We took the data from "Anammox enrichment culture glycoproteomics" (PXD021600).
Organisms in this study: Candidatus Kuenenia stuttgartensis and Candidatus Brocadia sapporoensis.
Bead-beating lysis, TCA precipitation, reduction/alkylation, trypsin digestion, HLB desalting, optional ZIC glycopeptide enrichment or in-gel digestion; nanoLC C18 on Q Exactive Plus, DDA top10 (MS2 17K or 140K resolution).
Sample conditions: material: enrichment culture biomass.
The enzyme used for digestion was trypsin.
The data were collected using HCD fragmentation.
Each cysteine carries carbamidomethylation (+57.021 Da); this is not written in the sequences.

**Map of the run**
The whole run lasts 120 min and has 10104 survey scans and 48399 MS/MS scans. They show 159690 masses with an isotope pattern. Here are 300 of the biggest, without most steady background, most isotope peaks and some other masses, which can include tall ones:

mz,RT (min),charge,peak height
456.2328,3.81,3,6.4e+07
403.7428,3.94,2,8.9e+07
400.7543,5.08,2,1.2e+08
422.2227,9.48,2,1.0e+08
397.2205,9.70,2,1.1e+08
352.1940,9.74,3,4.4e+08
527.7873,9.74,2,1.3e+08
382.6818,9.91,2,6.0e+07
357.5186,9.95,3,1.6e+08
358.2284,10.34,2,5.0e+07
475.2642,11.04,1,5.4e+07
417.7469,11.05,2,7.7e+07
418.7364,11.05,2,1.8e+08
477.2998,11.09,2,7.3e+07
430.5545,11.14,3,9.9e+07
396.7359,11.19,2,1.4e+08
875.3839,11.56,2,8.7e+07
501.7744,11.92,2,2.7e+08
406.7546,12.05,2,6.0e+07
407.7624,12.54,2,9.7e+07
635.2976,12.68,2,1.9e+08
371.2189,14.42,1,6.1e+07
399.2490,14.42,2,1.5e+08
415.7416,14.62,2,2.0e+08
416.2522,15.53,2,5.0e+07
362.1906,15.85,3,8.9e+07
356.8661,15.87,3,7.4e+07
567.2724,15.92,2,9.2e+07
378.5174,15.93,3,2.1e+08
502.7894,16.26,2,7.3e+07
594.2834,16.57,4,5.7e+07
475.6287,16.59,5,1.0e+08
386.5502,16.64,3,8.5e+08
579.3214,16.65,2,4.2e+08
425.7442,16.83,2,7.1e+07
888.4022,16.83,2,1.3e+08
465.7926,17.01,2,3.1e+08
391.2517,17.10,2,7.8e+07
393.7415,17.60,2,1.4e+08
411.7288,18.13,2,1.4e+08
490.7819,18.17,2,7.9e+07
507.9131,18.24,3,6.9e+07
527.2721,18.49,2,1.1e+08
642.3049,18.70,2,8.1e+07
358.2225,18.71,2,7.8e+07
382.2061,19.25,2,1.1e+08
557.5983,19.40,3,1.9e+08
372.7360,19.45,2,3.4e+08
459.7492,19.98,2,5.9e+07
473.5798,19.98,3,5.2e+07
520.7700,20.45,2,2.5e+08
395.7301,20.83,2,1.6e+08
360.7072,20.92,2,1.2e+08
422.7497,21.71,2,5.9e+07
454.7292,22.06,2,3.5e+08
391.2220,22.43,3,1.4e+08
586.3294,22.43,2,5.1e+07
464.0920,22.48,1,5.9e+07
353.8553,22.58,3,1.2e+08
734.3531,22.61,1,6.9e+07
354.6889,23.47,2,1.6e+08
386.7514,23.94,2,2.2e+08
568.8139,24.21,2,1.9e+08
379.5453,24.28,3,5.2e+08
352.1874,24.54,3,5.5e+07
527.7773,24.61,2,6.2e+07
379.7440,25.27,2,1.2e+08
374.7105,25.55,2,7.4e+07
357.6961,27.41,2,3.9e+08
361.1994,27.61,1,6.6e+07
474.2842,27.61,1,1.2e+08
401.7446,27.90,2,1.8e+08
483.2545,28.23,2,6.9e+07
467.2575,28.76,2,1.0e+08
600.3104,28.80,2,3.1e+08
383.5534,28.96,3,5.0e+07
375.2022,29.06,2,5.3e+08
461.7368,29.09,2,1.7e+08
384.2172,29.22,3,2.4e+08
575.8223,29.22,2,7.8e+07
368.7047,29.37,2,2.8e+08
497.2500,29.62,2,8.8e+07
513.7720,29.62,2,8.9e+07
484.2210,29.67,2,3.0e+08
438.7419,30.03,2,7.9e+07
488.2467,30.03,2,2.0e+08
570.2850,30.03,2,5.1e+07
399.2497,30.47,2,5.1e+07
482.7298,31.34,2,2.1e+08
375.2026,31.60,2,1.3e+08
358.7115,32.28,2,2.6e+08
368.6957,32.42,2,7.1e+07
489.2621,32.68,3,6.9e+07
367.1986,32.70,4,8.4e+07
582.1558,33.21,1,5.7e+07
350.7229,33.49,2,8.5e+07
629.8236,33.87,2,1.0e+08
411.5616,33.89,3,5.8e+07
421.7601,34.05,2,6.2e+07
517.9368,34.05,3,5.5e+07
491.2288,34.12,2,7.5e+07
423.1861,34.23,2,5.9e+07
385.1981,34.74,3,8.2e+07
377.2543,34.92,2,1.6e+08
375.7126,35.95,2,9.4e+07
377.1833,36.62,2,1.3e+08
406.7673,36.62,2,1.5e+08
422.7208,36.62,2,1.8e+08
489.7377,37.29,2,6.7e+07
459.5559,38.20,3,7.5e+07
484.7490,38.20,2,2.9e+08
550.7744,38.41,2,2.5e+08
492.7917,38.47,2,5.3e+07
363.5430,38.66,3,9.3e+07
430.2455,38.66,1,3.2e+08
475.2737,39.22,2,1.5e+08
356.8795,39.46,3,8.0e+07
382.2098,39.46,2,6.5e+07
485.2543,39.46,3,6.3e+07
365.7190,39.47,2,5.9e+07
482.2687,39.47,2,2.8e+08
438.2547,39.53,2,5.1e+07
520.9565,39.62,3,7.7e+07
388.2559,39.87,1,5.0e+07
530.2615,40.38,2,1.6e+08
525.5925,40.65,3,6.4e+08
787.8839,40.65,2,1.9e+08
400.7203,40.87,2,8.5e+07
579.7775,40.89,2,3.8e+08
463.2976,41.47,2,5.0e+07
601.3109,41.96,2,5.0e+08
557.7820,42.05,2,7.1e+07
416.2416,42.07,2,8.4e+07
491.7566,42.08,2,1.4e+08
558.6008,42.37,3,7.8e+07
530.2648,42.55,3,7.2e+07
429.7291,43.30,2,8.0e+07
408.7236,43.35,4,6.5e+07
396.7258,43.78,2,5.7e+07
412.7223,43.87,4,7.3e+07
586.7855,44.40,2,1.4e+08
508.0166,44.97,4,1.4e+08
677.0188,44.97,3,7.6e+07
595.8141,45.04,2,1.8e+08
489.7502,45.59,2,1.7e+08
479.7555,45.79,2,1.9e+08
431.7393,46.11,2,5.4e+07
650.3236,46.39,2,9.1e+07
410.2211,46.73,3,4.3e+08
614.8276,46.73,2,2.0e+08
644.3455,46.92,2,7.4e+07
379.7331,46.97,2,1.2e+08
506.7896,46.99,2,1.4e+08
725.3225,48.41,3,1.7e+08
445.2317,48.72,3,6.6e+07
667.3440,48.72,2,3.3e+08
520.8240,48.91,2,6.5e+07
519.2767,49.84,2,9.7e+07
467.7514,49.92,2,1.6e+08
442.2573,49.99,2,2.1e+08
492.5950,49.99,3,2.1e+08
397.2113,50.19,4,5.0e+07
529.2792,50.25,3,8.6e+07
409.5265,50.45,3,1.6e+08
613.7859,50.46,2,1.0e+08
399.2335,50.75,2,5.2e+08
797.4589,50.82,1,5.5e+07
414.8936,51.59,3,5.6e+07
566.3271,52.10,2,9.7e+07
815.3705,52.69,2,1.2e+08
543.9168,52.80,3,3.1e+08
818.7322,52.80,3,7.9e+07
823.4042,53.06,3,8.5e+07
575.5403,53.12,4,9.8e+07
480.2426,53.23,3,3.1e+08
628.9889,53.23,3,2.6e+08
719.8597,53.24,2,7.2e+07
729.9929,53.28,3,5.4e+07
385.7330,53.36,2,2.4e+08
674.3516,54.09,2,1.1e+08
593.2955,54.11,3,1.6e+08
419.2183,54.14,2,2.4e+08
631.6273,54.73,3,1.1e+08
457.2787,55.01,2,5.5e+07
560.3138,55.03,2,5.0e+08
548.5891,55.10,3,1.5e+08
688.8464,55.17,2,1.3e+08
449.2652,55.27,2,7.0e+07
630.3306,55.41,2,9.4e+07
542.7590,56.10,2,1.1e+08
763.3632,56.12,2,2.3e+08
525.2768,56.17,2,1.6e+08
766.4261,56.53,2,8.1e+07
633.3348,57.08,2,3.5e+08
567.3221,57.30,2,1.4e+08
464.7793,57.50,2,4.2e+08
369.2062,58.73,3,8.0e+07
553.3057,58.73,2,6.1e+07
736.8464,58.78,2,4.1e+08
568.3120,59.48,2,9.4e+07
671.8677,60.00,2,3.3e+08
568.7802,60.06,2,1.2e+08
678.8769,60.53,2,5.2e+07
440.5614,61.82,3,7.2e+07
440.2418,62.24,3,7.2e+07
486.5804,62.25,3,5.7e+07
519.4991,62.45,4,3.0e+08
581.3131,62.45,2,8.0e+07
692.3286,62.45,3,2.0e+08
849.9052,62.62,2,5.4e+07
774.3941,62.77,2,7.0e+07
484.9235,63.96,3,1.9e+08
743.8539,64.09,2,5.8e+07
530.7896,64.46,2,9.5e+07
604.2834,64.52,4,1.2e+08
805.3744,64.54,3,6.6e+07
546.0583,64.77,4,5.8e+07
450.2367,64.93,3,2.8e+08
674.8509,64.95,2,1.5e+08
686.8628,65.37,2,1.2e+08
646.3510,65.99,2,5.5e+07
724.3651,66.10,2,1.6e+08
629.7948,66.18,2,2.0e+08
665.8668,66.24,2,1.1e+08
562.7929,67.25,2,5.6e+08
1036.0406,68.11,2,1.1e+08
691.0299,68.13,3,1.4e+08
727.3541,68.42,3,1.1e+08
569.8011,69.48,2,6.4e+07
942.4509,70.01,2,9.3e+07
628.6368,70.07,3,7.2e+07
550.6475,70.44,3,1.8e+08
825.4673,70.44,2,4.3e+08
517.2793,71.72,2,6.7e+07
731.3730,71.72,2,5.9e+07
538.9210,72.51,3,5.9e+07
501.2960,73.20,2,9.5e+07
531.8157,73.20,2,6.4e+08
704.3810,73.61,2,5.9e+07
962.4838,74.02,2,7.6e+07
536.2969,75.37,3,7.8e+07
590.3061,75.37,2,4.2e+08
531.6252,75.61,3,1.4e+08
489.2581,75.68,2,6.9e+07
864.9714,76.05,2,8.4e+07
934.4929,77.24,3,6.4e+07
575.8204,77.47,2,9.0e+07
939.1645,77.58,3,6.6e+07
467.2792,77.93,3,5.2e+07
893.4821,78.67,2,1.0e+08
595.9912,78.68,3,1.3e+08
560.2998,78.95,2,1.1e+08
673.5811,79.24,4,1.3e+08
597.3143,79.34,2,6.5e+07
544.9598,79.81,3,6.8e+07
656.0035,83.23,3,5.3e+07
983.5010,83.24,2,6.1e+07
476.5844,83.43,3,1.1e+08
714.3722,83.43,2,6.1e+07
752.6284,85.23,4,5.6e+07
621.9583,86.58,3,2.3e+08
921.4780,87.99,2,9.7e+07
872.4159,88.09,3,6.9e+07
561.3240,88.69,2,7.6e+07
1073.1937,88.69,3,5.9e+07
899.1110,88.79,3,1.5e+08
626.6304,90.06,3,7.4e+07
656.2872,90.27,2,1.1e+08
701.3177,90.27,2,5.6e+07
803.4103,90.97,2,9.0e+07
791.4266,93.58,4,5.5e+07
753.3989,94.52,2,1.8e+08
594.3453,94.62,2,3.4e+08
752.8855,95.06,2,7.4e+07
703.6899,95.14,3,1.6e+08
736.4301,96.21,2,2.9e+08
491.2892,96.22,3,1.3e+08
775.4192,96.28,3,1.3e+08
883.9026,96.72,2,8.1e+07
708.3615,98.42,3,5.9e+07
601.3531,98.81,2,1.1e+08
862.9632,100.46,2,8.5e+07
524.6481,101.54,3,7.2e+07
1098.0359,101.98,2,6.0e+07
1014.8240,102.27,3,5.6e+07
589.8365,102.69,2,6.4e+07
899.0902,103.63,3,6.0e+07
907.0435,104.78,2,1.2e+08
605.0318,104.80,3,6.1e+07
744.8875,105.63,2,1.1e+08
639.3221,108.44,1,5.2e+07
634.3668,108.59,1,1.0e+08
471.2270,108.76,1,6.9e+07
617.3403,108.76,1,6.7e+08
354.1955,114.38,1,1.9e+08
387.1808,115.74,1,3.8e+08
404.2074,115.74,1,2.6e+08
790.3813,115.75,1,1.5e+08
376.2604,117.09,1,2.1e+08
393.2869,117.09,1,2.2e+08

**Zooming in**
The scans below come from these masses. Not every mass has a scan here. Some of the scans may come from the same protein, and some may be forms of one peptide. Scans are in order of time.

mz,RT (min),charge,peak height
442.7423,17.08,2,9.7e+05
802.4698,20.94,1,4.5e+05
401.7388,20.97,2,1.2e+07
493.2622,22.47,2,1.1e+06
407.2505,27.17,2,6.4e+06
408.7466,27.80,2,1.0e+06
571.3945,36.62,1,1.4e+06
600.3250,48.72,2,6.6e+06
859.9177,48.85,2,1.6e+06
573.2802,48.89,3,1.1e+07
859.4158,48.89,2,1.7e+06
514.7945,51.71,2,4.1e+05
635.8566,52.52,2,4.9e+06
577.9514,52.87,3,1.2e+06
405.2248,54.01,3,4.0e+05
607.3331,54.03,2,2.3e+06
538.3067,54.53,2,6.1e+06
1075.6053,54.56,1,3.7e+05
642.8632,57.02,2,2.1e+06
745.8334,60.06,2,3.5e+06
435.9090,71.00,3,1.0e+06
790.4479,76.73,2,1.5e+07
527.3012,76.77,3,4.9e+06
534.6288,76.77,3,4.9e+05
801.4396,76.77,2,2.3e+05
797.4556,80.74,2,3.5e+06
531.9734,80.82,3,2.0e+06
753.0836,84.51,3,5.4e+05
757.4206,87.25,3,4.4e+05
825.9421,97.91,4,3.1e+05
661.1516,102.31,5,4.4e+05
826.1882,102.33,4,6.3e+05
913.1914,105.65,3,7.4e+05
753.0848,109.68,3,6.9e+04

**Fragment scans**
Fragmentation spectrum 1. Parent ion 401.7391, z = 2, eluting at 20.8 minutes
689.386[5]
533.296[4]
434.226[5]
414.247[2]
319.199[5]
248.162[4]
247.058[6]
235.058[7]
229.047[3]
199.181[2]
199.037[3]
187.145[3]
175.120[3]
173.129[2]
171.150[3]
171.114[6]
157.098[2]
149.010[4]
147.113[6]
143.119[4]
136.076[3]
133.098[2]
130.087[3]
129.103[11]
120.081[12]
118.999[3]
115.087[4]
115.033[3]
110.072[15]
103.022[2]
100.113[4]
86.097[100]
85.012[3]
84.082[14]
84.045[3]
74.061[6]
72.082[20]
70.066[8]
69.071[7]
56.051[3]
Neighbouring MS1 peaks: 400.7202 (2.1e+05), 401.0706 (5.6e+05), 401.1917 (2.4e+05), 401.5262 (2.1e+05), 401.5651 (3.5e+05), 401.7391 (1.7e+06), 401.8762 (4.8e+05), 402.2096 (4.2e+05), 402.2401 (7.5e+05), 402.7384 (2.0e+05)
Best candidate: IGVVDATK (99%)
Peak assignments: 147.113 is y1 +K; 248.162 is y2 +T; 319.199 is y3 +A; 434.226 is y4 +D; 533.296 is y5 +V; 689.386 is y7 +GV; 171.114 is b2 +IG; 129.103 is y1-H2O; 130.087 is y1-NH3; 143.119 is a2; 157.098 is int(GV); 72.082 is V immonium; 74.061 is T immonium; 84.082 is K-NH3 immonium; 86.097 is L/I immonium

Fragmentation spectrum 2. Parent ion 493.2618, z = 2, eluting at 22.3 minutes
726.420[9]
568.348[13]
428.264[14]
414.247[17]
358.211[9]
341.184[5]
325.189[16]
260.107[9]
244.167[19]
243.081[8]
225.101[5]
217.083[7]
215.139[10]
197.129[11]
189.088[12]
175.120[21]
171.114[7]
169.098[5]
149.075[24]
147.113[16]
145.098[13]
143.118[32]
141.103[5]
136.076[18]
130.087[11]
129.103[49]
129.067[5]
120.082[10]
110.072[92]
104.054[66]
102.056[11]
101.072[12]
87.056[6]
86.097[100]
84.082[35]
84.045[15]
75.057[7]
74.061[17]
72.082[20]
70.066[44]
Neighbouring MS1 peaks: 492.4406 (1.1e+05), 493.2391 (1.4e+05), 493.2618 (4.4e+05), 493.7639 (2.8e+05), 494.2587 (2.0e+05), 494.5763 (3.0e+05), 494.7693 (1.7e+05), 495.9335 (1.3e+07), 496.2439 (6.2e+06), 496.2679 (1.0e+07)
Best candidate: MQGTPLNPK (99%)
Peak assignments: 147.113 is y1 +K; 244.167 is y2 +P; 358.211 is y3 +N; 568.348 is y5 +PL; 726.420 is y7 +GT; 260.107 is b2 +MQ; 129.103 is y1-H2O; 130.087 is y1-NH3; 341.184 is y3-NH3; 243.081 is b2-NH3; 325.189 is int(PLN); 70.066 is P immonium; 74.061 is T immonium; 84.045 is Q-NH3 immonium; 84.082 is K-NH3 immonium; 86.097 is L/I immonium; 87.056 is N immonium; 101.072 is Q immonium; 104.054 is M immonium

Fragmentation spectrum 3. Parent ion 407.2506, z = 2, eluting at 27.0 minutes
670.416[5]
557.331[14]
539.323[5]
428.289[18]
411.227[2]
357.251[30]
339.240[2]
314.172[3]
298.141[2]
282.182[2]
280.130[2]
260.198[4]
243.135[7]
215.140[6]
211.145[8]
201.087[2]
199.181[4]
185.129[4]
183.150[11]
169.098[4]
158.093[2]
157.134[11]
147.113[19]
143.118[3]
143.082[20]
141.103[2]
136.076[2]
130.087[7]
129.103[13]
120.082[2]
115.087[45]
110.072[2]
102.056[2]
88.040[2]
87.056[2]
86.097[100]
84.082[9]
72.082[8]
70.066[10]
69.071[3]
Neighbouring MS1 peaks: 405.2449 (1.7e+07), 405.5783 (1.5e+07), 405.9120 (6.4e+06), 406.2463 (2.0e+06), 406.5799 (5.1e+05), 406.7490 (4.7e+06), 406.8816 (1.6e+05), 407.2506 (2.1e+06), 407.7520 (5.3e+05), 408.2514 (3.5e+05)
Best candidate: AAIEAPIK at M+1 (99%)
Peak assignments: 147.113 is y1 +K; 260.198 is y2 +I; 357.251 is y3 +P; 428.289 is y4 +A; 557.331 is y5 +E; 670.416 is y6 +I; 143.082 is b2 +AA; 129.103 is y1-H2O; 130.087 is y1-NH3; 339.240 is y3-H2O; 539.323 is y5-H2O; 115.087 is a2; 141.103 is int(AP-CO); 157.134 is int(AI-CO); 169.098 is int(AP); 183.150 is int(PI-CO); 185.129 is int(AI); 201.087 is int(EA); 211.145 is int(PI); 215.140 is int(IE-CO); 243.135 is int(IE); 280.130 is int(EAP-H2O); 282.182 is int(API); 298.141 is int(EAP); 314.172 is int(AIE); 411.227 is int(IEAP); 70.066 is P immonium; 84.082 is K-NH3 immonium; 86.097 is L/I immonium; 102.056 is E immonium

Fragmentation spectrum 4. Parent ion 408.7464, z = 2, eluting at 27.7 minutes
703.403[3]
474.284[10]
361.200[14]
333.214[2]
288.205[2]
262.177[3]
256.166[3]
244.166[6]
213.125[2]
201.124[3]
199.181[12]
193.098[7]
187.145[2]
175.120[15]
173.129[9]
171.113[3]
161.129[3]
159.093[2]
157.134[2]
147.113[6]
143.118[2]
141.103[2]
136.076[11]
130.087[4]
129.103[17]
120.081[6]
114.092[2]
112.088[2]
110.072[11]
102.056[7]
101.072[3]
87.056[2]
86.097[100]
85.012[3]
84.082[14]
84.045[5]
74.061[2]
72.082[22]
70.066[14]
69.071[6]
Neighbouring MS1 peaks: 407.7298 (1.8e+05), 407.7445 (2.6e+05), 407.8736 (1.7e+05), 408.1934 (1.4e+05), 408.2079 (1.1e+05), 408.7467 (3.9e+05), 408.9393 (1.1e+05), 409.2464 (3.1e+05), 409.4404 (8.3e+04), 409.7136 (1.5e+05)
Best candidate: no reliable match

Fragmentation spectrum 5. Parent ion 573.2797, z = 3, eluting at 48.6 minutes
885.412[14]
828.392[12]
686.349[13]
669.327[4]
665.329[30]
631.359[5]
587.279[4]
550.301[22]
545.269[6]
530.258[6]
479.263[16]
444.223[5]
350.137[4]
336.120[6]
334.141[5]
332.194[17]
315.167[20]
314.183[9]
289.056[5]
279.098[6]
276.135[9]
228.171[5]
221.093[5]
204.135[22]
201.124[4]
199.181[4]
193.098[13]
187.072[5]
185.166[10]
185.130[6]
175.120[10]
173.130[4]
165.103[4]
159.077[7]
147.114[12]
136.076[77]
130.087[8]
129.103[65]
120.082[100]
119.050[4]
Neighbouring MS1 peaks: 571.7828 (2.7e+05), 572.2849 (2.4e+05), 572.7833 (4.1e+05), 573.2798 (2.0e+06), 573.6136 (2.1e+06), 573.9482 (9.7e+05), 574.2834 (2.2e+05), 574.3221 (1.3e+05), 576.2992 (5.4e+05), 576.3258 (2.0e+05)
Best candidate: VKEGTGNFGYDAFQGK (99%)
Peak assignments: 147.114 is y1 +K; 204.135 is y2 +G; 332.194 is y3 +Q; 479.263 is y4 +F; 550.301 is y5 +A; 665.329 is y6 +D; 828.392 is y7 +Y; 885.412 is y8 +G; 228.171 is b2 +VK; 686.349 is b7; 129.103 is y1-H2O; 130.087 is y1-NH3; 314.183 is y3-H2O; 315.167 is y3-NH3; 669.327 is b7-NH3; 159.077 is int(GT); 187.072 is int(EG); 193.098 is int(GY-CO); 221.093 is int(GY); 276.135 is int(FQ); 279.098 is int(YD); 334.141 is int(DAF); 336.120 is int(GYD); 350.137 is int(YDA); 120.082 is F immonium; 136.076 is Y immonium

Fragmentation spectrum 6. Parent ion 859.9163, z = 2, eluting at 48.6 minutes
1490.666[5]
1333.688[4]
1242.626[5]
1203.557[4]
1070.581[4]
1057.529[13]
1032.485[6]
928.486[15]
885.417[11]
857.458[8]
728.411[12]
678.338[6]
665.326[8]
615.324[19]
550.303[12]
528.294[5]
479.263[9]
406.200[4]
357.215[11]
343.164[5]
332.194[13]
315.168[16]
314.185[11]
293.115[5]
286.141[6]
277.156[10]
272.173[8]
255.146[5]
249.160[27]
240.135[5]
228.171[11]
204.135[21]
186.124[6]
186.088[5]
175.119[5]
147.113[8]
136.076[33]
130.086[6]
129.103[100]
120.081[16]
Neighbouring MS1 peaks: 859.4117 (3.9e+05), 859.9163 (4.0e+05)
Best candidate: VKEGTGNFGYDAFQGK at M+1 (99%)
Peak assignments: 147.113 is y1 +K; 204.135 is y2 +G; 332.194 is y3 +Q; 479.263 is y4 +F; 550.303 is y5 +A; 665.326 is y6 +D; 885.417 is y8 +GY; 1032.485 is y9 +F; 1203.557 is y11 +GN; 1490.666 is y14 +EGT; 228.171 is b2 +VK; 357.215 is b3 +E; 129.103 is y1-H2O; 130.086 is y1-NH3; 186.124 is y2-H2O; 314.185 is y3-H2O; 315.168 is y3-NH3; 120.081 is F immonium; 136.076 is Y immonium

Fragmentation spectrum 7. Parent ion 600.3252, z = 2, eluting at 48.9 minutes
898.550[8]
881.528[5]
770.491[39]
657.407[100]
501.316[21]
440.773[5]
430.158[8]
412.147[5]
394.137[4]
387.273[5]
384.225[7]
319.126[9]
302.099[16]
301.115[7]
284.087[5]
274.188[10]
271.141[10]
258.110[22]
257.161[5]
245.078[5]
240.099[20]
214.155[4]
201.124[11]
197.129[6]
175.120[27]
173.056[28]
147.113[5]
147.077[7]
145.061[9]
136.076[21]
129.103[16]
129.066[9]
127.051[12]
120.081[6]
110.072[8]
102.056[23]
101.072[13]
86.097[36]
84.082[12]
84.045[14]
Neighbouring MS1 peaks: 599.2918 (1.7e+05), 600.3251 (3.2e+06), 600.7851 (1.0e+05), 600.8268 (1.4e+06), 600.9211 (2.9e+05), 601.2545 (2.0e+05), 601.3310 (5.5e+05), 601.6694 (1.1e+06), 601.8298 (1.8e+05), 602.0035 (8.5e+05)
Best candidate: GDEQIGVNIVR (99%)
Peak assignments: 175.120 is y1 +R; 274.188 is y2 +V; 387.273 is y3 +I; 501.316 is y4 +N; 657.407 is y6 +GV; 770.491 is y7 +I; 898.550 is y8 +Q; 173.056 is b2 +GD; 302.099 is b3 +E; 430.158 is b4 +Q; 257.161 is y2-NH3; 881.528 is y8-NH3; 284.087 is b3-H2O; 412.147 is b4-H2O; 145.061 is a2; 240.099 is int(EQ-H2O); 245.078 is int(DE); 258.110 is int(EQ); 271.141 is int(GVN); 384.225 is int(IGVN); 84.045 is E-H2O immonium; 86.097 is L/I immonium; 101.072 is Q immonium; 102.056 is E immonium

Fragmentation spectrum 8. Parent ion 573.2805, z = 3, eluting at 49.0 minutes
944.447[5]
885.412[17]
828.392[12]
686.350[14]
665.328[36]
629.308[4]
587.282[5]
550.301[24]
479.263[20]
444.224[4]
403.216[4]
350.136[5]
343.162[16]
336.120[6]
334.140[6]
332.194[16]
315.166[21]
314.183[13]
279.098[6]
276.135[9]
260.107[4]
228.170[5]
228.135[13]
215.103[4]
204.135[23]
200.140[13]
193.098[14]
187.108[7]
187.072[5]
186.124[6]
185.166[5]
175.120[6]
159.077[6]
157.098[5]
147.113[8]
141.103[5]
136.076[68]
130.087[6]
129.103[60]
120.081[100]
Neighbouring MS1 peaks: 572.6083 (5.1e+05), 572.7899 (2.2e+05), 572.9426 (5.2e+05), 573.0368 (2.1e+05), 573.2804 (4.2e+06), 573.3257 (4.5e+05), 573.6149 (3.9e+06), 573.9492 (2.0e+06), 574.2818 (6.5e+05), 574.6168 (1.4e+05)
Same precursor as scan 5 and at about the same time. Recurring here: that scan's y1, y2, y3, y4, y5, y6, y7 and y8.
Best candidate: VKEGTGNFGYDAFQGK (99%)
Peak assignments: 147.113 is y1 +K; 204.135 is y2 +G; 332.194 is y3 +Q; 479.263 is y4 +F; 550.301 is y5 +A; 665.328 is y6 +D; 828.392 is y7 +Y; 885.412 is y8 +G; 228.170 is b2 +VK; 686.350 is b7; 129.103 is y1-H2O; 130.087 is y1-NH3; 186.124 is y2-H2O; 187.108 is y2-NH3; 314.183 is y3-H2O; 315.166 is y3-NH3; 159.077 is int(GT); 187.072 is int(EG); 276.135 is int(FQ); 279.098 is int(YD); 334.140 is int(DAF); 336.120 is int(GYD); 350.136 is int(YDA); 120.081 is F immonium; 136.076 is Y immonium

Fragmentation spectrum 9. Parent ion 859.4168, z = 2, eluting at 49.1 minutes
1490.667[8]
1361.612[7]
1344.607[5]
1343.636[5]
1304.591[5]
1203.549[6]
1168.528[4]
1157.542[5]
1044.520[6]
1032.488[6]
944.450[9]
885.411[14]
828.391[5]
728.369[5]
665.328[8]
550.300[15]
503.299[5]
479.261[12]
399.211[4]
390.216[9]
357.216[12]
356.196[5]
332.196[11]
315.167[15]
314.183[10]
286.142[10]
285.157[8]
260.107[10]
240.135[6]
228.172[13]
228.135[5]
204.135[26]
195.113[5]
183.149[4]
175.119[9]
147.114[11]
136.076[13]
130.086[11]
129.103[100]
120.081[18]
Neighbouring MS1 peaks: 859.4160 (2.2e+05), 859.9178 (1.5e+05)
Same neutral mass as scan 8, at another charge and at about the same time. Shared peaks include scan 8's y1, y2, y3, y4, y5, y6, y7 and y8.
Best candidate: VKEGTGNFGYDAFQGK (99%)
Peak assignments: 147.114 is y1 +K; 204.135 is y2 +G; 332.196 is y3 +Q; 479.261 is y4 +F; 550.300 is y5 +A; 665.328 is y6 +D; 828.391 is y7 +Y; 885.411 is y8 +G; 1032.488 is y9 +F; 1203.549 is y11 +GN; 1304.591 is y12 +T; 1361.612 is y13 +G; 1490.667 is y14 +E; 228.172 is b2 +VK; 357.216 is b3 +E; 1168.528 is b11; 129.103 is y1-H2O; 130.086 is y1-NH3; 314.183 is y3-H2O; 315.167 is y3-NH3; 1344.607 is y13-NH3; 120.081 is F immonium; 136.076 is Y immonium

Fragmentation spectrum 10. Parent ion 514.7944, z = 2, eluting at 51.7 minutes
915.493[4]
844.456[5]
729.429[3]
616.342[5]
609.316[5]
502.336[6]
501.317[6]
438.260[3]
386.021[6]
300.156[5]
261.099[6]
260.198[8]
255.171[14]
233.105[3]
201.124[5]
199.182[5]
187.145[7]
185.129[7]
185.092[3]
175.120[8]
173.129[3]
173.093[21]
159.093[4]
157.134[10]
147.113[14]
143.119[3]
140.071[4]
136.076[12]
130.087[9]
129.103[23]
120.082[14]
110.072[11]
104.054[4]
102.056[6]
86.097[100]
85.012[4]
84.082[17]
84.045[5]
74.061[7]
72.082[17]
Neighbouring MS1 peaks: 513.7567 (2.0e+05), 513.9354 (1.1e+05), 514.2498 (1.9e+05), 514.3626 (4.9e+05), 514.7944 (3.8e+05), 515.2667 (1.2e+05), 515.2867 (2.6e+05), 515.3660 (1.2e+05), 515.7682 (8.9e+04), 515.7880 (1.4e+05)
Best candidate: IADLDIVNR (99%)
Peak assignments: 175.120 is y1 +R; 501.317 is y4 +IVN; 616.342 is y5 +D; 729.429 is y6 +L; 844.456 is y7 +D; 915.493 is y8 +A; 185.129 is b2 +IA; 300.156 is b3 +D; 157.134 is a2; 72.082 is V immonium; 86.097 is L/I immonium

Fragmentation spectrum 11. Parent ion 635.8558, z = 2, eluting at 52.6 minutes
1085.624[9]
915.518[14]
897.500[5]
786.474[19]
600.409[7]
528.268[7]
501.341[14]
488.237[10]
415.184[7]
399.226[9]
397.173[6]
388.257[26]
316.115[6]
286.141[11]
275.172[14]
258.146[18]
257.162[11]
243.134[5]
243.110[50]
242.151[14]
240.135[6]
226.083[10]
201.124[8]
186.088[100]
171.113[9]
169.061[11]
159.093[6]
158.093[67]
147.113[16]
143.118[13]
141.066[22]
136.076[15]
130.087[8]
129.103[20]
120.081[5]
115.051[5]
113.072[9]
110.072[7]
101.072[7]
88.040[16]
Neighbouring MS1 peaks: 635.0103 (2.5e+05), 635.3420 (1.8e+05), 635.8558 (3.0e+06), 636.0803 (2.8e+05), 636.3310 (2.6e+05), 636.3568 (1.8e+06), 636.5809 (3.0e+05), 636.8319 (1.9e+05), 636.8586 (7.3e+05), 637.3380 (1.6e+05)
Best candidate: NAGLEGEVILQK (99%)
Peak assignments: 147.113 is y1 +K; 275.172 is y2 +Q; 388.257 is y3 +L; 501.341 is y4 +I; 600.409 is y5 +V; 786.474 is y7 +GE; 915.518 is y8 +E; 1085.624 is y10 +GL; 186.088 is b2 +NA; 243.110 is b3 +G; 129.103 is y1-H2O; 130.087 is y1-NH3; 257.162 is y2-H2O; 258.146 is y2-NH3; 897.500 is y8-H2O; 169.061 is b2-NH3; 226.083 is b3-NH3; 158.093 is a2; 143.118 is int(GL-CO); 171.113 is int(GL); 242.151 is int(LQ); 243.134 is int(LE); 286.141 is int(GEV); 316.115 is int(EGE); 399.226 is int(GEVI); 415.184 is int(EGEV); 101.072 is Q immonium

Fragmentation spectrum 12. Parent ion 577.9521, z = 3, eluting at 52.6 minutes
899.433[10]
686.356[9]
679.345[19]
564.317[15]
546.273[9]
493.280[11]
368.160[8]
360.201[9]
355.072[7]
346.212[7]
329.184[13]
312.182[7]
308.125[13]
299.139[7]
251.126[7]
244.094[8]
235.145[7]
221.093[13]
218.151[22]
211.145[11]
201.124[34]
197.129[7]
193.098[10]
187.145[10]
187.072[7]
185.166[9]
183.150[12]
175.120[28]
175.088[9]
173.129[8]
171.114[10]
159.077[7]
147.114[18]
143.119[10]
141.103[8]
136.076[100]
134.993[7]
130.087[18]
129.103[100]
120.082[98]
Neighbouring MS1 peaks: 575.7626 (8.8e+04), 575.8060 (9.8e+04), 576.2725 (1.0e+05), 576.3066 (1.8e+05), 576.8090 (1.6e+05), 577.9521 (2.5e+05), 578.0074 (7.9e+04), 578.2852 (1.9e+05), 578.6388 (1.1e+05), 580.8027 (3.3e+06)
Best candidate: not identified

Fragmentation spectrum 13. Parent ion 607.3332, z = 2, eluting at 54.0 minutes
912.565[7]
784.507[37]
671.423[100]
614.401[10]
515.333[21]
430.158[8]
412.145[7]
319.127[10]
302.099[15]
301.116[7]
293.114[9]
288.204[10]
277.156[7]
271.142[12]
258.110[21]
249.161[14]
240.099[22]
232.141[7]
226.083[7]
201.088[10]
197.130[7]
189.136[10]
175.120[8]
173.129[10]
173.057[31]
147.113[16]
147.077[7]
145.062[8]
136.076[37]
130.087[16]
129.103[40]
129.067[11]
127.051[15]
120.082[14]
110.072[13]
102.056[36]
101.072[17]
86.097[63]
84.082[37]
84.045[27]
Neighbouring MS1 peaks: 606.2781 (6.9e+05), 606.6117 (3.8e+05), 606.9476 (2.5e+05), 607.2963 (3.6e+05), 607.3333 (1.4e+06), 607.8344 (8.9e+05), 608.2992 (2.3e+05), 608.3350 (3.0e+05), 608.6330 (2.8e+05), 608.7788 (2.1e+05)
Relative to scan 7, this peptide measures about 14.02 Da heavier. Shared peaks include scan 7's b2, b3 and b4. Moved by the same mass: that scan's y1 to 189.136, y2 to 288.204, y4 to 515.333, y6 to 671.423, y7 to 784.507.
Best candidate: GDEQIGVNIVR(me) (85%); alternatively none of these (15%)
Peak assignments: 189.136 is y1 +R(me); 288.204 is y2 +V; 515.333 is y4 +NI; 614.401 is y5 +V; 671.423 is y6 +G; 784.507 is y7 +I; 912.565 is y8 +Q; 173.057 is b2 +GD; 302.099 is b3 +E; 430.158 is b4 +Q; 412.145 is b4-H2O; 145.062 is a2; 240.099 is int(EQ-H2O); 258.110 is int(EQ); 271.142 is int(GVN); 84.045 is E-H2O immonium; 86.097 is L/I immonium; 101.072 is Q immonium; 102.056 is E immonium

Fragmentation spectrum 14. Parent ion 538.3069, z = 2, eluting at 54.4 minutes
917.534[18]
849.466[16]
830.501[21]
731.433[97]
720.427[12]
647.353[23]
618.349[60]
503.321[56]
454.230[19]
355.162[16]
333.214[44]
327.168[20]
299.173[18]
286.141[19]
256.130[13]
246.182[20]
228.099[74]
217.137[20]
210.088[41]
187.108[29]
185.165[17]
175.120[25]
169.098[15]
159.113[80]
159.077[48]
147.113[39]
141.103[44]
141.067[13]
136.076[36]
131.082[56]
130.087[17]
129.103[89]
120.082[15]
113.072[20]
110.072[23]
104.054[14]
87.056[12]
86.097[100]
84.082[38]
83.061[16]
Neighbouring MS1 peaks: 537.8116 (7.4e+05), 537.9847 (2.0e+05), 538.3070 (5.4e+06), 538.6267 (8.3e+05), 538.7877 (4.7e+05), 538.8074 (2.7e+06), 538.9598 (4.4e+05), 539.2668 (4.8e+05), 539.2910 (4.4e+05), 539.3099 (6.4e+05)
Best candidate: ASSVLDGLSVK (99%)
Peak assignments: 147.113 is y1 +K; 246.182 is y2 +V; 333.214 is y3 +S; 503.321 is y5 +GL; 618.349 is y6 +D; 731.433 is y7 +L; 830.501 is y8 +V; 917.534 is y9 +S; 159.077 is b2 +AS; 129.103 is y1-H2O; 130.087 is y1-NH3; 141.067 is b2-H2O; 228.099 is b3-H2O; 327.168 is b4-H2O; 131.082 is a2; 159.113 is int(SV-CO); 169.098 is int(SV-H2O); 187.108 is int(SV); 286.141 is int(LDG); 84.082 is K-NH3 immonium; 86.097 is L/I immonium

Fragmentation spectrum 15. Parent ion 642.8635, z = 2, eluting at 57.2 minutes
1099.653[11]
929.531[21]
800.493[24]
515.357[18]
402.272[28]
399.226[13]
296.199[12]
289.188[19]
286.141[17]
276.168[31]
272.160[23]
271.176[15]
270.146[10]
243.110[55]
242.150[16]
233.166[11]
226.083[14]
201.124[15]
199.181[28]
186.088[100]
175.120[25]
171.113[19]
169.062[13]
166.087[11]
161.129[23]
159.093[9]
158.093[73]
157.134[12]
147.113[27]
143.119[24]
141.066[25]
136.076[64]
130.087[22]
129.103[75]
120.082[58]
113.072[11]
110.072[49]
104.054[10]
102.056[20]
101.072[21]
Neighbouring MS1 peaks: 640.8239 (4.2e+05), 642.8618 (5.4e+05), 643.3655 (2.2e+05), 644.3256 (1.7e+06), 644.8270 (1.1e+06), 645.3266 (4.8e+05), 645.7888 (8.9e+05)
Best candidate: unknown

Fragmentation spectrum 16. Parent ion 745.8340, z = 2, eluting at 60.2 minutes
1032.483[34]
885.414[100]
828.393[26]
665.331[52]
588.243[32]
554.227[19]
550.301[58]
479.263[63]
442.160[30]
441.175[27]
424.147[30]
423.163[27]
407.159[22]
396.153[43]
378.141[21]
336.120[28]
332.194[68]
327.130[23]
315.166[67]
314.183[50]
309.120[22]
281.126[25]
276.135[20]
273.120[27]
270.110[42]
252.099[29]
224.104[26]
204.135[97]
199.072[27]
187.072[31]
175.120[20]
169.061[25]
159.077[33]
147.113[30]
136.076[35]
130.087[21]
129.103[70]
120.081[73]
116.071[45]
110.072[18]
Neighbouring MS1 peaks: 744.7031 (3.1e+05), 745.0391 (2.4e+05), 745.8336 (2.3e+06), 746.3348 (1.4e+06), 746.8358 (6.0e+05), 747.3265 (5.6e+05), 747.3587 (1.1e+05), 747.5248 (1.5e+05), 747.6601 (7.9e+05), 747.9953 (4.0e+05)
Compared with scan 5, the neutral mass is about 227.16 Da lighter. The peaks in common include that scan's y1, y2, y3, y4, y5, y6, y7 and y8.
Best candidate: EGTGNFGYDAFQGK (99%)
Peak assignments: 147.113 is y1 +K; 204.135 is y2 +G; 332.194 is y3 +Q; 479.263 is y4 +F; 550.301 is y5 +A; 665.331 is y6 +D; 828.393 is y7 +Y; 885.414 is y8 +G; 1032.483 is y9 +F; 187.072 is b2 +EG; 129.103 is y1-H2O; 130.087 is y1-NH3; 314.183 is y3-H2O; 315.166 is y3-NH3; 169.061 is b2-H2O; 270.110 is b3-H2O; 327.130 is b4-H2O; 441.175 is b5-H2O; 442.160 is b5-NH3; 588.243 is b6-H2O; 159.077 is a2; 273.120 is int(TGN); 276.135 is int(FQ); 336.120 is int(GYD); 407.159 is int(GYDA); 120.081 is F immonium; 136.076 is Y immonium

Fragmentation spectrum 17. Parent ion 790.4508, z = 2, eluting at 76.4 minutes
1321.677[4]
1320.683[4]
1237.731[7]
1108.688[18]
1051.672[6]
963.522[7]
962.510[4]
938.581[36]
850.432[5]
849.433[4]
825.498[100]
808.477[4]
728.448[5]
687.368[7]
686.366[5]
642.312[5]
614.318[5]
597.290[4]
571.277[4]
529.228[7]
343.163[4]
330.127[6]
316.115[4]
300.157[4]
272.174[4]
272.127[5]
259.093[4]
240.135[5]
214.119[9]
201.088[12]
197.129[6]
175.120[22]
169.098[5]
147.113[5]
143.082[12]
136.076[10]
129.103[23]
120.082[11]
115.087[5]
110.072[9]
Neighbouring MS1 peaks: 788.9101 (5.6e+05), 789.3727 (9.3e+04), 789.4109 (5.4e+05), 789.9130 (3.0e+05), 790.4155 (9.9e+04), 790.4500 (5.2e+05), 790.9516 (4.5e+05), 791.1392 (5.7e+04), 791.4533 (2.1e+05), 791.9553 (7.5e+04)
Best candidate: AAAEEGILPGGGVGLIR (99%)
Peak assignments: 175.120 is y1 +R; 728.448 is y8; 825.498 is y9 +P; 938.581 is y10 +L; 1051.672 is y11 +I; 1108.688 is y12 +G; 1237.731 is y13 +E; 143.082 is b2 +AA; 214.119 is b3 +A; 343.163 is b4 +E; 529.228 is b6 +EG; 642.312 is b7 +I; 808.477 is y9-NH3; 115.087 is a2; 614.318 is a7; 201.088 is int(AE); 259.093 is int(EE); 272.127 is int(AAE); 300.157 is int(EGI); 316.115 is int(EEG)

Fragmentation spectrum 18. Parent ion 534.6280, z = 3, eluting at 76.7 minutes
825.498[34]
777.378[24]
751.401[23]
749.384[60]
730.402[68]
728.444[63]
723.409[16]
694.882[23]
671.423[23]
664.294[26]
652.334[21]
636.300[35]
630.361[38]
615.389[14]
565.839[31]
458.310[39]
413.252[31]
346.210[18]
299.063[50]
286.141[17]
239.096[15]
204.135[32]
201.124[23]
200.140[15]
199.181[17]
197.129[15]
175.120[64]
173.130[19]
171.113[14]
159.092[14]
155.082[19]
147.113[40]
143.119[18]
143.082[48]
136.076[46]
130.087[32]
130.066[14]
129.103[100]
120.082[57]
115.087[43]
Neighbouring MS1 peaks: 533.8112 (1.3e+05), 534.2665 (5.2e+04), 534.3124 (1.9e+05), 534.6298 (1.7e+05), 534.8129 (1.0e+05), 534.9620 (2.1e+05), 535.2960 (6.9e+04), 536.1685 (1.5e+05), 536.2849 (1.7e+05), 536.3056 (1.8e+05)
Relative to scan 17, the neutral mass is about 21.98 Da heavier. Shared peaks include scan 17's b2, y1, y8 and y9. Moved by the same mass: scan 17's b7 to 664.294.
Best candidate: AAAEEGILPGGGVGLIR plus a sodium ion in place of a proton (+21.982 Da), site not determined (90%)
Peak assignments: 175.120 is y1 +R; 458.310 is y4 +GLI; 671.423 is y7 +GGV; 728.444 is y8 +G; 825.498 is y9 +P; 413.252 is y9^2+; 630.361 is y13^2+; 694.882 is y14^2+ +E; 730.402 is y15^2+ +A; 143.082 is b2 +AA; 664.294 is b7; 777.378 is b8 +L; 115.087 is a2; 636.300 is a7; 749.384 is a8; 143.119 is int(GI-CO); 155.082 is int(PG); 171.113 is int(GI)

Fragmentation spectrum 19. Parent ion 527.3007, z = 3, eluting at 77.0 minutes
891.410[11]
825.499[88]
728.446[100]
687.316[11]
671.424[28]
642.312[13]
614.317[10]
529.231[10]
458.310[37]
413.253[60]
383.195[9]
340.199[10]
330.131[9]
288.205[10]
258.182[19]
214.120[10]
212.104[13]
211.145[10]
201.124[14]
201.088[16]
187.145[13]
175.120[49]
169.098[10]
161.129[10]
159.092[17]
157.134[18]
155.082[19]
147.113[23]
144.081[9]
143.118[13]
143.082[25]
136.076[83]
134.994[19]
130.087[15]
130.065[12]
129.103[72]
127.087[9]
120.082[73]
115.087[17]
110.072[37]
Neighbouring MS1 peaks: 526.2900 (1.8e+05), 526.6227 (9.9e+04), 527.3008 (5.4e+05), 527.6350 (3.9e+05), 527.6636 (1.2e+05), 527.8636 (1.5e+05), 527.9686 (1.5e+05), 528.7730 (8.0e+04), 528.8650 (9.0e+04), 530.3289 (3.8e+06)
The same neutral mass as scan 17, at another charge. Recurring here: scan 17's b2, b3, b6, b7, y1, y8 and y9.
Best candidate: AAAEEGILPGGGVGLIR (99%)
Peak assignments: 175.120 is y1 +R; 288.205 is y2 +I; 458.310 is y4 +GL; 671.424 is y7 +GGV; 728.446 is y8 +G; 825.499 is y9 +P; 413.253 is y9^2+; 143.082 is b2 +AA; 214.120 is b3 +A; 529.231 is b6 +EEG; 642.312 is b7 +I; 115.087 is a2; 614.317 is a7; 127.087 is int(PG-CO); 155.082 is int(PG); 201.088 is int(AE); 211.145 is int(LP); 212.104 is int(PGG); 330.131 is int(AEE)

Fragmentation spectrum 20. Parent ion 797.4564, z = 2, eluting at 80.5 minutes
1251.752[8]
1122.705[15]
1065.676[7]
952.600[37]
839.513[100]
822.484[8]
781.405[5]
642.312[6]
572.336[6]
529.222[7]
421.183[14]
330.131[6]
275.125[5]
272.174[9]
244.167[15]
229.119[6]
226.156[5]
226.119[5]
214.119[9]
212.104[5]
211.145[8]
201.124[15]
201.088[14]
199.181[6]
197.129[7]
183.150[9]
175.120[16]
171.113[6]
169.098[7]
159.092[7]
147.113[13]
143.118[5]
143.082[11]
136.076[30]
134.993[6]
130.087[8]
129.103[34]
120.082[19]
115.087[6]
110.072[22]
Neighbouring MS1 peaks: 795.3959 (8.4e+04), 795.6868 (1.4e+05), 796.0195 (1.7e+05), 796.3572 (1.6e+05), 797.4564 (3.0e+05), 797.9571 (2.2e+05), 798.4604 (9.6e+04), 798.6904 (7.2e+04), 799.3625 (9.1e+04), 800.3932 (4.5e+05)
Best candidate: none found

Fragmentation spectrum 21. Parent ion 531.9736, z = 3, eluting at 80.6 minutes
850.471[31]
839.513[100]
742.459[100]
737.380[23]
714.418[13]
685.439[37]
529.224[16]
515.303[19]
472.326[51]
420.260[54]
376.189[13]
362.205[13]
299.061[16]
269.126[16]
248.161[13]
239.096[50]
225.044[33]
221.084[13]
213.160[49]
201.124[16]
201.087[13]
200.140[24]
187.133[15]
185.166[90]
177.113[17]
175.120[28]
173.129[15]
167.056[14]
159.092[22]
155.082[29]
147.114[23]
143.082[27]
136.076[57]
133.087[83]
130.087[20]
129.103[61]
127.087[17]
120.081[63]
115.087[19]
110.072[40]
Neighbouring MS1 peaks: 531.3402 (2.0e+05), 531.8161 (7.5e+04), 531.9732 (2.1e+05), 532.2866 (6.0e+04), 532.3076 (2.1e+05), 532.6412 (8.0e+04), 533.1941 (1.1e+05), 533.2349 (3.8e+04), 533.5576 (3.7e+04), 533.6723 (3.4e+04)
Best candidate: not identified

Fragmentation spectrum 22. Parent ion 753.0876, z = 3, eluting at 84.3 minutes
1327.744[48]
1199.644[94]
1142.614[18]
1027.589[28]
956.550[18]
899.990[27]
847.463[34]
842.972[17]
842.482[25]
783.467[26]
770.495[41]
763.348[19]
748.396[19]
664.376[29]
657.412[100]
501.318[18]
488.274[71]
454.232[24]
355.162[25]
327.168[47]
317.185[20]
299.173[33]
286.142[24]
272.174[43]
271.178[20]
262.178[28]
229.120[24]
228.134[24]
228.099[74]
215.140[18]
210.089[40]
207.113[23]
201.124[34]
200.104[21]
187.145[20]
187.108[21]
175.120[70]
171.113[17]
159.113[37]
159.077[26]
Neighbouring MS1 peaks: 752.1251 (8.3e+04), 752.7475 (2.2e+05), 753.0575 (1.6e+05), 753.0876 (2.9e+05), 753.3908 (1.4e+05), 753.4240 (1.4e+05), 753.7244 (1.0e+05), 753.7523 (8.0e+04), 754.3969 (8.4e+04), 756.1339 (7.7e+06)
Best candidate: ASSVLDGLSVKGDEQIGVNIVR at M+1 (99%)
Peak assignments: 175.120 is y1 +R; 501.318 is y4 +NIV; 657.412 is y6 +GV; 770.495 is y7 +I; 1027.589 is y9 +EQ; 1142.614 is y10 +D; 1199.644 is y11 +G; 1327.744 is y12 +K; 664.376 is y12^2+; 842.482 is y16^2+; 899.990 is y17^2+ +D; 956.550 is y18^2+ +L; 159.077 is b2 +AS; 228.099 is b3-H2O; 327.168 is b4-H2O; 159.113 is int(SV-CO); 171.113 is int(GL); 187.108 is int(SV); 201.124 is int(LS); 228.134 is int(NI); 229.120 is int(LD); 286.142 is int(LDG); 299.173 is int(QIG)

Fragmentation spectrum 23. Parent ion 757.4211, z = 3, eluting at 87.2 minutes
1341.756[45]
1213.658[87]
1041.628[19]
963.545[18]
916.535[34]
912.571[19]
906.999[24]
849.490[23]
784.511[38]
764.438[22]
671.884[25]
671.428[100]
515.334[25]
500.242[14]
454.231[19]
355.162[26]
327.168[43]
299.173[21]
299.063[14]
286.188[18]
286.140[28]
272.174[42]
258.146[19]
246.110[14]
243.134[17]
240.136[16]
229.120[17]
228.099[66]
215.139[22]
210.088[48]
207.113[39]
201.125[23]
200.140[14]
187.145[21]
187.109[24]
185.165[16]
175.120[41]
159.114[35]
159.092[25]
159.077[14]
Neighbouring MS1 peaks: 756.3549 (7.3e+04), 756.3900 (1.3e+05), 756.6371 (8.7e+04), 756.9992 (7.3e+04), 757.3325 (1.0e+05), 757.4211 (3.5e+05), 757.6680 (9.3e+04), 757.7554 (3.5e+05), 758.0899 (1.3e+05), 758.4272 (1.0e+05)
Best candidate: ASSVLDGLSVKGDEQIGVNIVR(me) (35%); alternatively none of these (65%)
Peak assignments: 515.334 is y4; 671.428 is y6 +GV; 784.511 is y7 +I; 912.571 is y8 +Q; 1041.628 is y9 +E; 1213.658 is y11 +GD; 1341.756 is y12 +K; 764.438 is y14^2+ +SV; 849.490 is y16^2+ +GL; 906.999 is y17^2+ +D; 963.545 is y18^2+ +L; 159.077 is b2 +AS; 246.110 is b3 +S; 228.099 is b3-H2O; 327.168 is b4-H2O; 159.114 is int(SV-CO); 187.109 is int(SV); 201.125 is int(LS); 229.120 is int(LD); 240.136 is int(GLS-H2O); 258.146 is int(GLS); 286.140 is int(LDG); 299.173 is int(QIG)

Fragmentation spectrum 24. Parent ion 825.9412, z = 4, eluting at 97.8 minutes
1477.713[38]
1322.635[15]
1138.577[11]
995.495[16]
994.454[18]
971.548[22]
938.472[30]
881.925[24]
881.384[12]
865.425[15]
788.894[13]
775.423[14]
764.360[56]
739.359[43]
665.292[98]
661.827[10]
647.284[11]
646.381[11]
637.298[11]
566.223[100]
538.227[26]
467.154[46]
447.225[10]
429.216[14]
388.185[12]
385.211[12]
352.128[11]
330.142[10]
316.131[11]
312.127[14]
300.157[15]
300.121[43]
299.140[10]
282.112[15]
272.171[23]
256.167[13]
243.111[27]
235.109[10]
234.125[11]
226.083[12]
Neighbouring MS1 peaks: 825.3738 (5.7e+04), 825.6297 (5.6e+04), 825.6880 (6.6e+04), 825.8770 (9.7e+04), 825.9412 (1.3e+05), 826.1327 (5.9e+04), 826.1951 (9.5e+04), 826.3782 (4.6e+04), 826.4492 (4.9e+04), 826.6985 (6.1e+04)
Best candidate: NGASIAALLLTTNAIIGEVPEEKEGAGASTHKH at M+1 (85%); alternatively NGASIAALLLTTN(deam)AIIGEVPEEKEGAGASTHKH (5%)
A deamidated peptide is hard to tell from a heavier isotope of the unmodified one.
Peak assignments (first sequence): 865.425 is y9; 1477.713 is y14; 739.359 is y14^2+; 788.894 is y15^2+ +V; 881.925 is y17^2+ +GE; 938.472 is y18^2+ +I; 243.111 is b3 +NGA; 330.142 is b4 +S; 226.083 is b3-NH3; 312.127 is b4-H2O; 256.167 is int(IAA); 300.157 is int(IGE); 388.185 is int(TTNA)

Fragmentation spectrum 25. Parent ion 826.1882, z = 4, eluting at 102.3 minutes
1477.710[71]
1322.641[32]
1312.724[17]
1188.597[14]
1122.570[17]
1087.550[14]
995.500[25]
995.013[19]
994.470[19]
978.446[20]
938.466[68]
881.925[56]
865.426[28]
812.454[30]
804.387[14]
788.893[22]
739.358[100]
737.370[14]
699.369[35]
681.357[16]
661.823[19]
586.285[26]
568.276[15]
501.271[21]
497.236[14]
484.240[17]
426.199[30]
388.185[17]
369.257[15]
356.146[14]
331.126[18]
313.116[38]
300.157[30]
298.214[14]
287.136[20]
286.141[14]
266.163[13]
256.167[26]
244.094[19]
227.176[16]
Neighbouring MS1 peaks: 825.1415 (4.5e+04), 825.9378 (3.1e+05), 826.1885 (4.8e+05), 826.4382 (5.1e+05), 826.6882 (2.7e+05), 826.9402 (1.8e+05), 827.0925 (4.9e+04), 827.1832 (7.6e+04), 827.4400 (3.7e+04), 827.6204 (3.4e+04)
Best candidate: N(deam)GASIAALLLTTNAIIGEVPEEKEGAGASTHKH at M+1 (90%)
Peak assignments: 737.370 is y7; 865.426 is y9 +GA; 994.470 is y10 +E; 1122.570 is y11 +K; 1477.710 is y14 +PEE; 739.358 is y14^2+; 788.893 is y15^2+ +V; 881.925 is y17^2+ +GE; 938.466 is y18^2+ +I; 995.013 is y19^2+ +I; 1087.550 is y21^2+ +NA; 1188.597 is y23^2+ +TT; 244.094 is b3 +N(deam)GA; 331.126 is b4 +S; 586.285 is b7 +IAA; 699.369 is b8 +L; 812.454 is b9 +L; 1312.724 is b14; 266.163 is y2-H2O; 313.116 is b4-H2O; 426.199 is b5-H2O; 497.236 is b6-H2O; 568.276 is b7-H2O; 681.357 is b8-H2O; 227.176 is int(LL); 256.167 is int(IAA); 286.141 is int(GEV); 287.136 is int(TNA); 298.214 is int(ALL); 300.157 is int(IGE); 356.146 is int(PEE); 388.185 is int(TTNA); 484.240 is int(PEEK)

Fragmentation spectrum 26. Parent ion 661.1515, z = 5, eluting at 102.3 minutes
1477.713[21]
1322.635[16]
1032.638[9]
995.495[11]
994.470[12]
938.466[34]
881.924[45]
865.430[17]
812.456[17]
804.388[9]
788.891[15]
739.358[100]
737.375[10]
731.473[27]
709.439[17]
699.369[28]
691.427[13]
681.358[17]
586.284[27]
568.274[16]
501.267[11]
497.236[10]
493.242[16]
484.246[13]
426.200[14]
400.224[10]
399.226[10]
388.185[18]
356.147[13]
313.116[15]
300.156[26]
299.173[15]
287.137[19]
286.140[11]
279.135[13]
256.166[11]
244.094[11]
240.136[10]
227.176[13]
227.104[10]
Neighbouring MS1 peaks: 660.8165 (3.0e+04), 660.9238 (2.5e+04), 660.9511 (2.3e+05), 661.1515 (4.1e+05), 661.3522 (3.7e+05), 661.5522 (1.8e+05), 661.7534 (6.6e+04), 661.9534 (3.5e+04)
Best candidate: N(deam)GASIAALLLTTNAIIGEVPEEKEGAGASTHKH at M+1 (90%)
Peak assignments: 737.375 is y7; 865.430 is y9 +GA; 994.470 is y10 +E; 1477.713 is y14; 739.358 is y14^2+; 493.242 is y14^3+; 788.891 is y15^2+ +V; 881.924 is y17^2+ +GE; 938.466 is y18^2+ +I; 244.094 is b3 +N(deam)GA; 586.284 is b7; 699.369 is b8 +L; 812.456 is b9 +L; 313.116 is b4-H2O; 426.200 is b5-H2O; 497.236 is b6-H2O; 568.274 is b7-H2O; 681.358 is b8-H2O; 227.104 is int(PE); 227.176 is int(LL); 256.166 is int(IAA); 286.140 is int(GEV); 287.137 is int(TNA); 299.173 is int(NAI); 300.156 is int(IGE); 356.147 is int(PEE); 388.185 is int(TTNA); 399.226 is int(IGEV)

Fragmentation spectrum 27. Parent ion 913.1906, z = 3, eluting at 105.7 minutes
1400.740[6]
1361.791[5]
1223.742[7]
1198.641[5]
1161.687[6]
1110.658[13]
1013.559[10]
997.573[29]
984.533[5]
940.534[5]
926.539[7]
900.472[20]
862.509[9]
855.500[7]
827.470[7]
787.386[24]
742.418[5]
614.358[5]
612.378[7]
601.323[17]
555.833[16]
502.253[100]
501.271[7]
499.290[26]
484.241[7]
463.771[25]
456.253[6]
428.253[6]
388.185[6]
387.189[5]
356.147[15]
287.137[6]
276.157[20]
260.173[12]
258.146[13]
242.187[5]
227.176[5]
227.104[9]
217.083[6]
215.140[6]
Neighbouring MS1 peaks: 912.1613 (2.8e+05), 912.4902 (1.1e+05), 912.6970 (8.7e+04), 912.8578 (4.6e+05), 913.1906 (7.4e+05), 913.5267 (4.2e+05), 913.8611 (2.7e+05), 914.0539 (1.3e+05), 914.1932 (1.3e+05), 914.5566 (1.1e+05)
Best candidate: VALKN(deam)GASIAALLLTTNAIIGEVPEEK at M+1 (90%)
Peak assignments: 276.157 is y2 +EK; 502.253 is y4 +PE; 601.323 is y5 +V; 787.386 is y7 +GE; 900.472 is y8 +I; 1013.559 is y9 +I; 1198.641 is y11 +NA; 1400.740 is y13 +TT; 742.418 is b8; 855.500 is b9 +I; 428.253 is b9^2+; 926.539 is b10 +A; 463.771 is b10^2+; 997.573 is b11 +A; 499.290 is b11^2+; 1110.658 is b12 +L; 555.833 is b12^2+; 1223.742 is b13 +L; 612.378 is b13^2+; 862.509 is b18^2+; 258.146 is y2-H2O; 387.189 is y3-H2O; 484.241 is y4-H2O; 215.140 is int(LT); 227.104 is int(PE); 227.176 is int(LL); 242.187 is int(LK); 287.137 is int(TNA); 356.147 is int(PEE); 388.185 is int(TTNA)

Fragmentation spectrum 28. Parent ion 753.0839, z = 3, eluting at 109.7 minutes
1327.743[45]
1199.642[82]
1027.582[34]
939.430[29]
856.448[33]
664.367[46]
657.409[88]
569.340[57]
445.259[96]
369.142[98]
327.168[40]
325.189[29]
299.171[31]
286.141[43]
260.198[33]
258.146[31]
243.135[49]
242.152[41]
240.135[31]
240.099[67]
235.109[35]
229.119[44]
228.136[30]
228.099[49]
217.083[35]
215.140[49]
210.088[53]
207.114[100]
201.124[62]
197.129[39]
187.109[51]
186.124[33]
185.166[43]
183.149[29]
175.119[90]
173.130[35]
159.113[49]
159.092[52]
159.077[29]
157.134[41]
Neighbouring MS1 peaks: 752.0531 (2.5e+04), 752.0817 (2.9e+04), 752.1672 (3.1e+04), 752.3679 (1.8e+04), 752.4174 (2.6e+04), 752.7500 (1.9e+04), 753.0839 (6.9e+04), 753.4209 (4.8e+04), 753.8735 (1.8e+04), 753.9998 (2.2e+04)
Best candidate: ASSVLDGLSVKGDEQIGVNIVR at M+1 (90%)
Peak assignments: 175.119 is y1 +R; 657.409 is y6; 1027.582 is y9 +EQI; 1199.642 is y11 +GD; 1327.743 is y12 +K; 664.367 is y12^2+; 159.077 is b2 +AS; 228.099 is b3-H2O; 327.168 is b4-H2O; 240.135 is int(GLS-H2O); 258.146 is int(GLS); 286.141 is int(LDG); 299.171 is int(QIG)

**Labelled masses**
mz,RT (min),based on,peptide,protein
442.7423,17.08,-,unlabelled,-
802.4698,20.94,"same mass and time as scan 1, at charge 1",IGVVDATK,groEL
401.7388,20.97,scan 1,IGVVDATK,groEL
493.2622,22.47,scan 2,MQGTPLNPK,Uncharacterized protein (Q1PVZ7)
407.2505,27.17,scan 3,AAIEAPIK at M+1,groEL
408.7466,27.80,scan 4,unlabelled,-
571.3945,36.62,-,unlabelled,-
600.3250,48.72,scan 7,GDEQIGVNIVR,groEL
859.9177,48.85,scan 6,VKEGTGNFGYDAFQGK at M+1,groEL
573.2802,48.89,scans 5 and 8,VKEGTGNFGYDAFQGK,groEL
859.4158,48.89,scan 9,VKEGTGNFGYDAFQGK,groEL
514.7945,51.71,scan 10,IADLDIVNR,Uncharacterized protein (Q1PVZ7)
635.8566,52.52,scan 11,NAGLEGEVILQK,groEL
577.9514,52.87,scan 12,unlabelled,-
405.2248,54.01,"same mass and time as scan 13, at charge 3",GDEQIGVNIVR(me),groEL
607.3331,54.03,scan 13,GDEQIGVNIVR(me),groEL
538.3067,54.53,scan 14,ASSVLDGLSVK,groEL
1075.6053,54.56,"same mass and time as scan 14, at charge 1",ASSVLDGLSVK,groEL
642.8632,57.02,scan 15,unlabelled,-
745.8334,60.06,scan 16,EGTGNFGYDAFQGK,groEL
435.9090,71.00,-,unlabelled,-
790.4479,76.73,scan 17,AAAEEGILPGGGVGLIR,groEL
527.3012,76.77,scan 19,AAAEEGILPGGGVGLIR,groEL
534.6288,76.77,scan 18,"AAAEEGILPGGGVGLIR, carrying a sodium ion in place of a proton (+21.982 Da) at an undetermined site",groEL
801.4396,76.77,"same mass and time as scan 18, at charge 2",AAAEEGILPGGGVGLIR with a sodium ion in place of a proton (+21.982 Da) (unlocalised),groEL
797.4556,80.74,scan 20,unlabelled,-
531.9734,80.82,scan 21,unlabelled,-
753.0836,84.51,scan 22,ASSVLDGLSVKGDEQIGVNIVR at M+1,groEL
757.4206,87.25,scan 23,ASSVLDGLSVKGDEQIGVNIVR(me) (only a guess),"groEL, if the peptide is right"
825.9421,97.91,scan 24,NGASIAALLLTTNAIIGEVPEEKEGAGASTHKH at M+1,groEL
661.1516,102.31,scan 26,N(deam)GASIAALLLTTNAIIGEVPEEKEGAGASTHKH at M+1,groEL
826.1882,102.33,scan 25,N(deam)GASIAALLLTTNAIIGEVPEEKEGAGASTHKH at M+1,groEL
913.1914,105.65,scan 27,VALKN(deam)GASIAALLLTTNAIIGEVPEEK at M+1,groEL
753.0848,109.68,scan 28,ASSVLDGLSVKGDEQIGVNIVR at M+1,groEL

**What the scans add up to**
- Scans 1, 3, 5, 6, 7, 8, 9, 11, 13, 14, 16, 17, 18, 19, 22, 24, 25, 26, 27 and 28: 11 peptides of Chaperonin GroEL (groEL, Q1PZK4, Kuenenia stuttgartiensis). These scans cover residues 405-451, 456-483, 490-497 and 501-537 of its 537 residues. Scan 23 may belong here too.
- Scans 2 and 10: 2 peptides of Uncharacterized protein (kustc0662, Q1PVZ7, Kuenenia stuttgartiensis). These scans cover residues 1-9 and 606-614 of its 682 residues.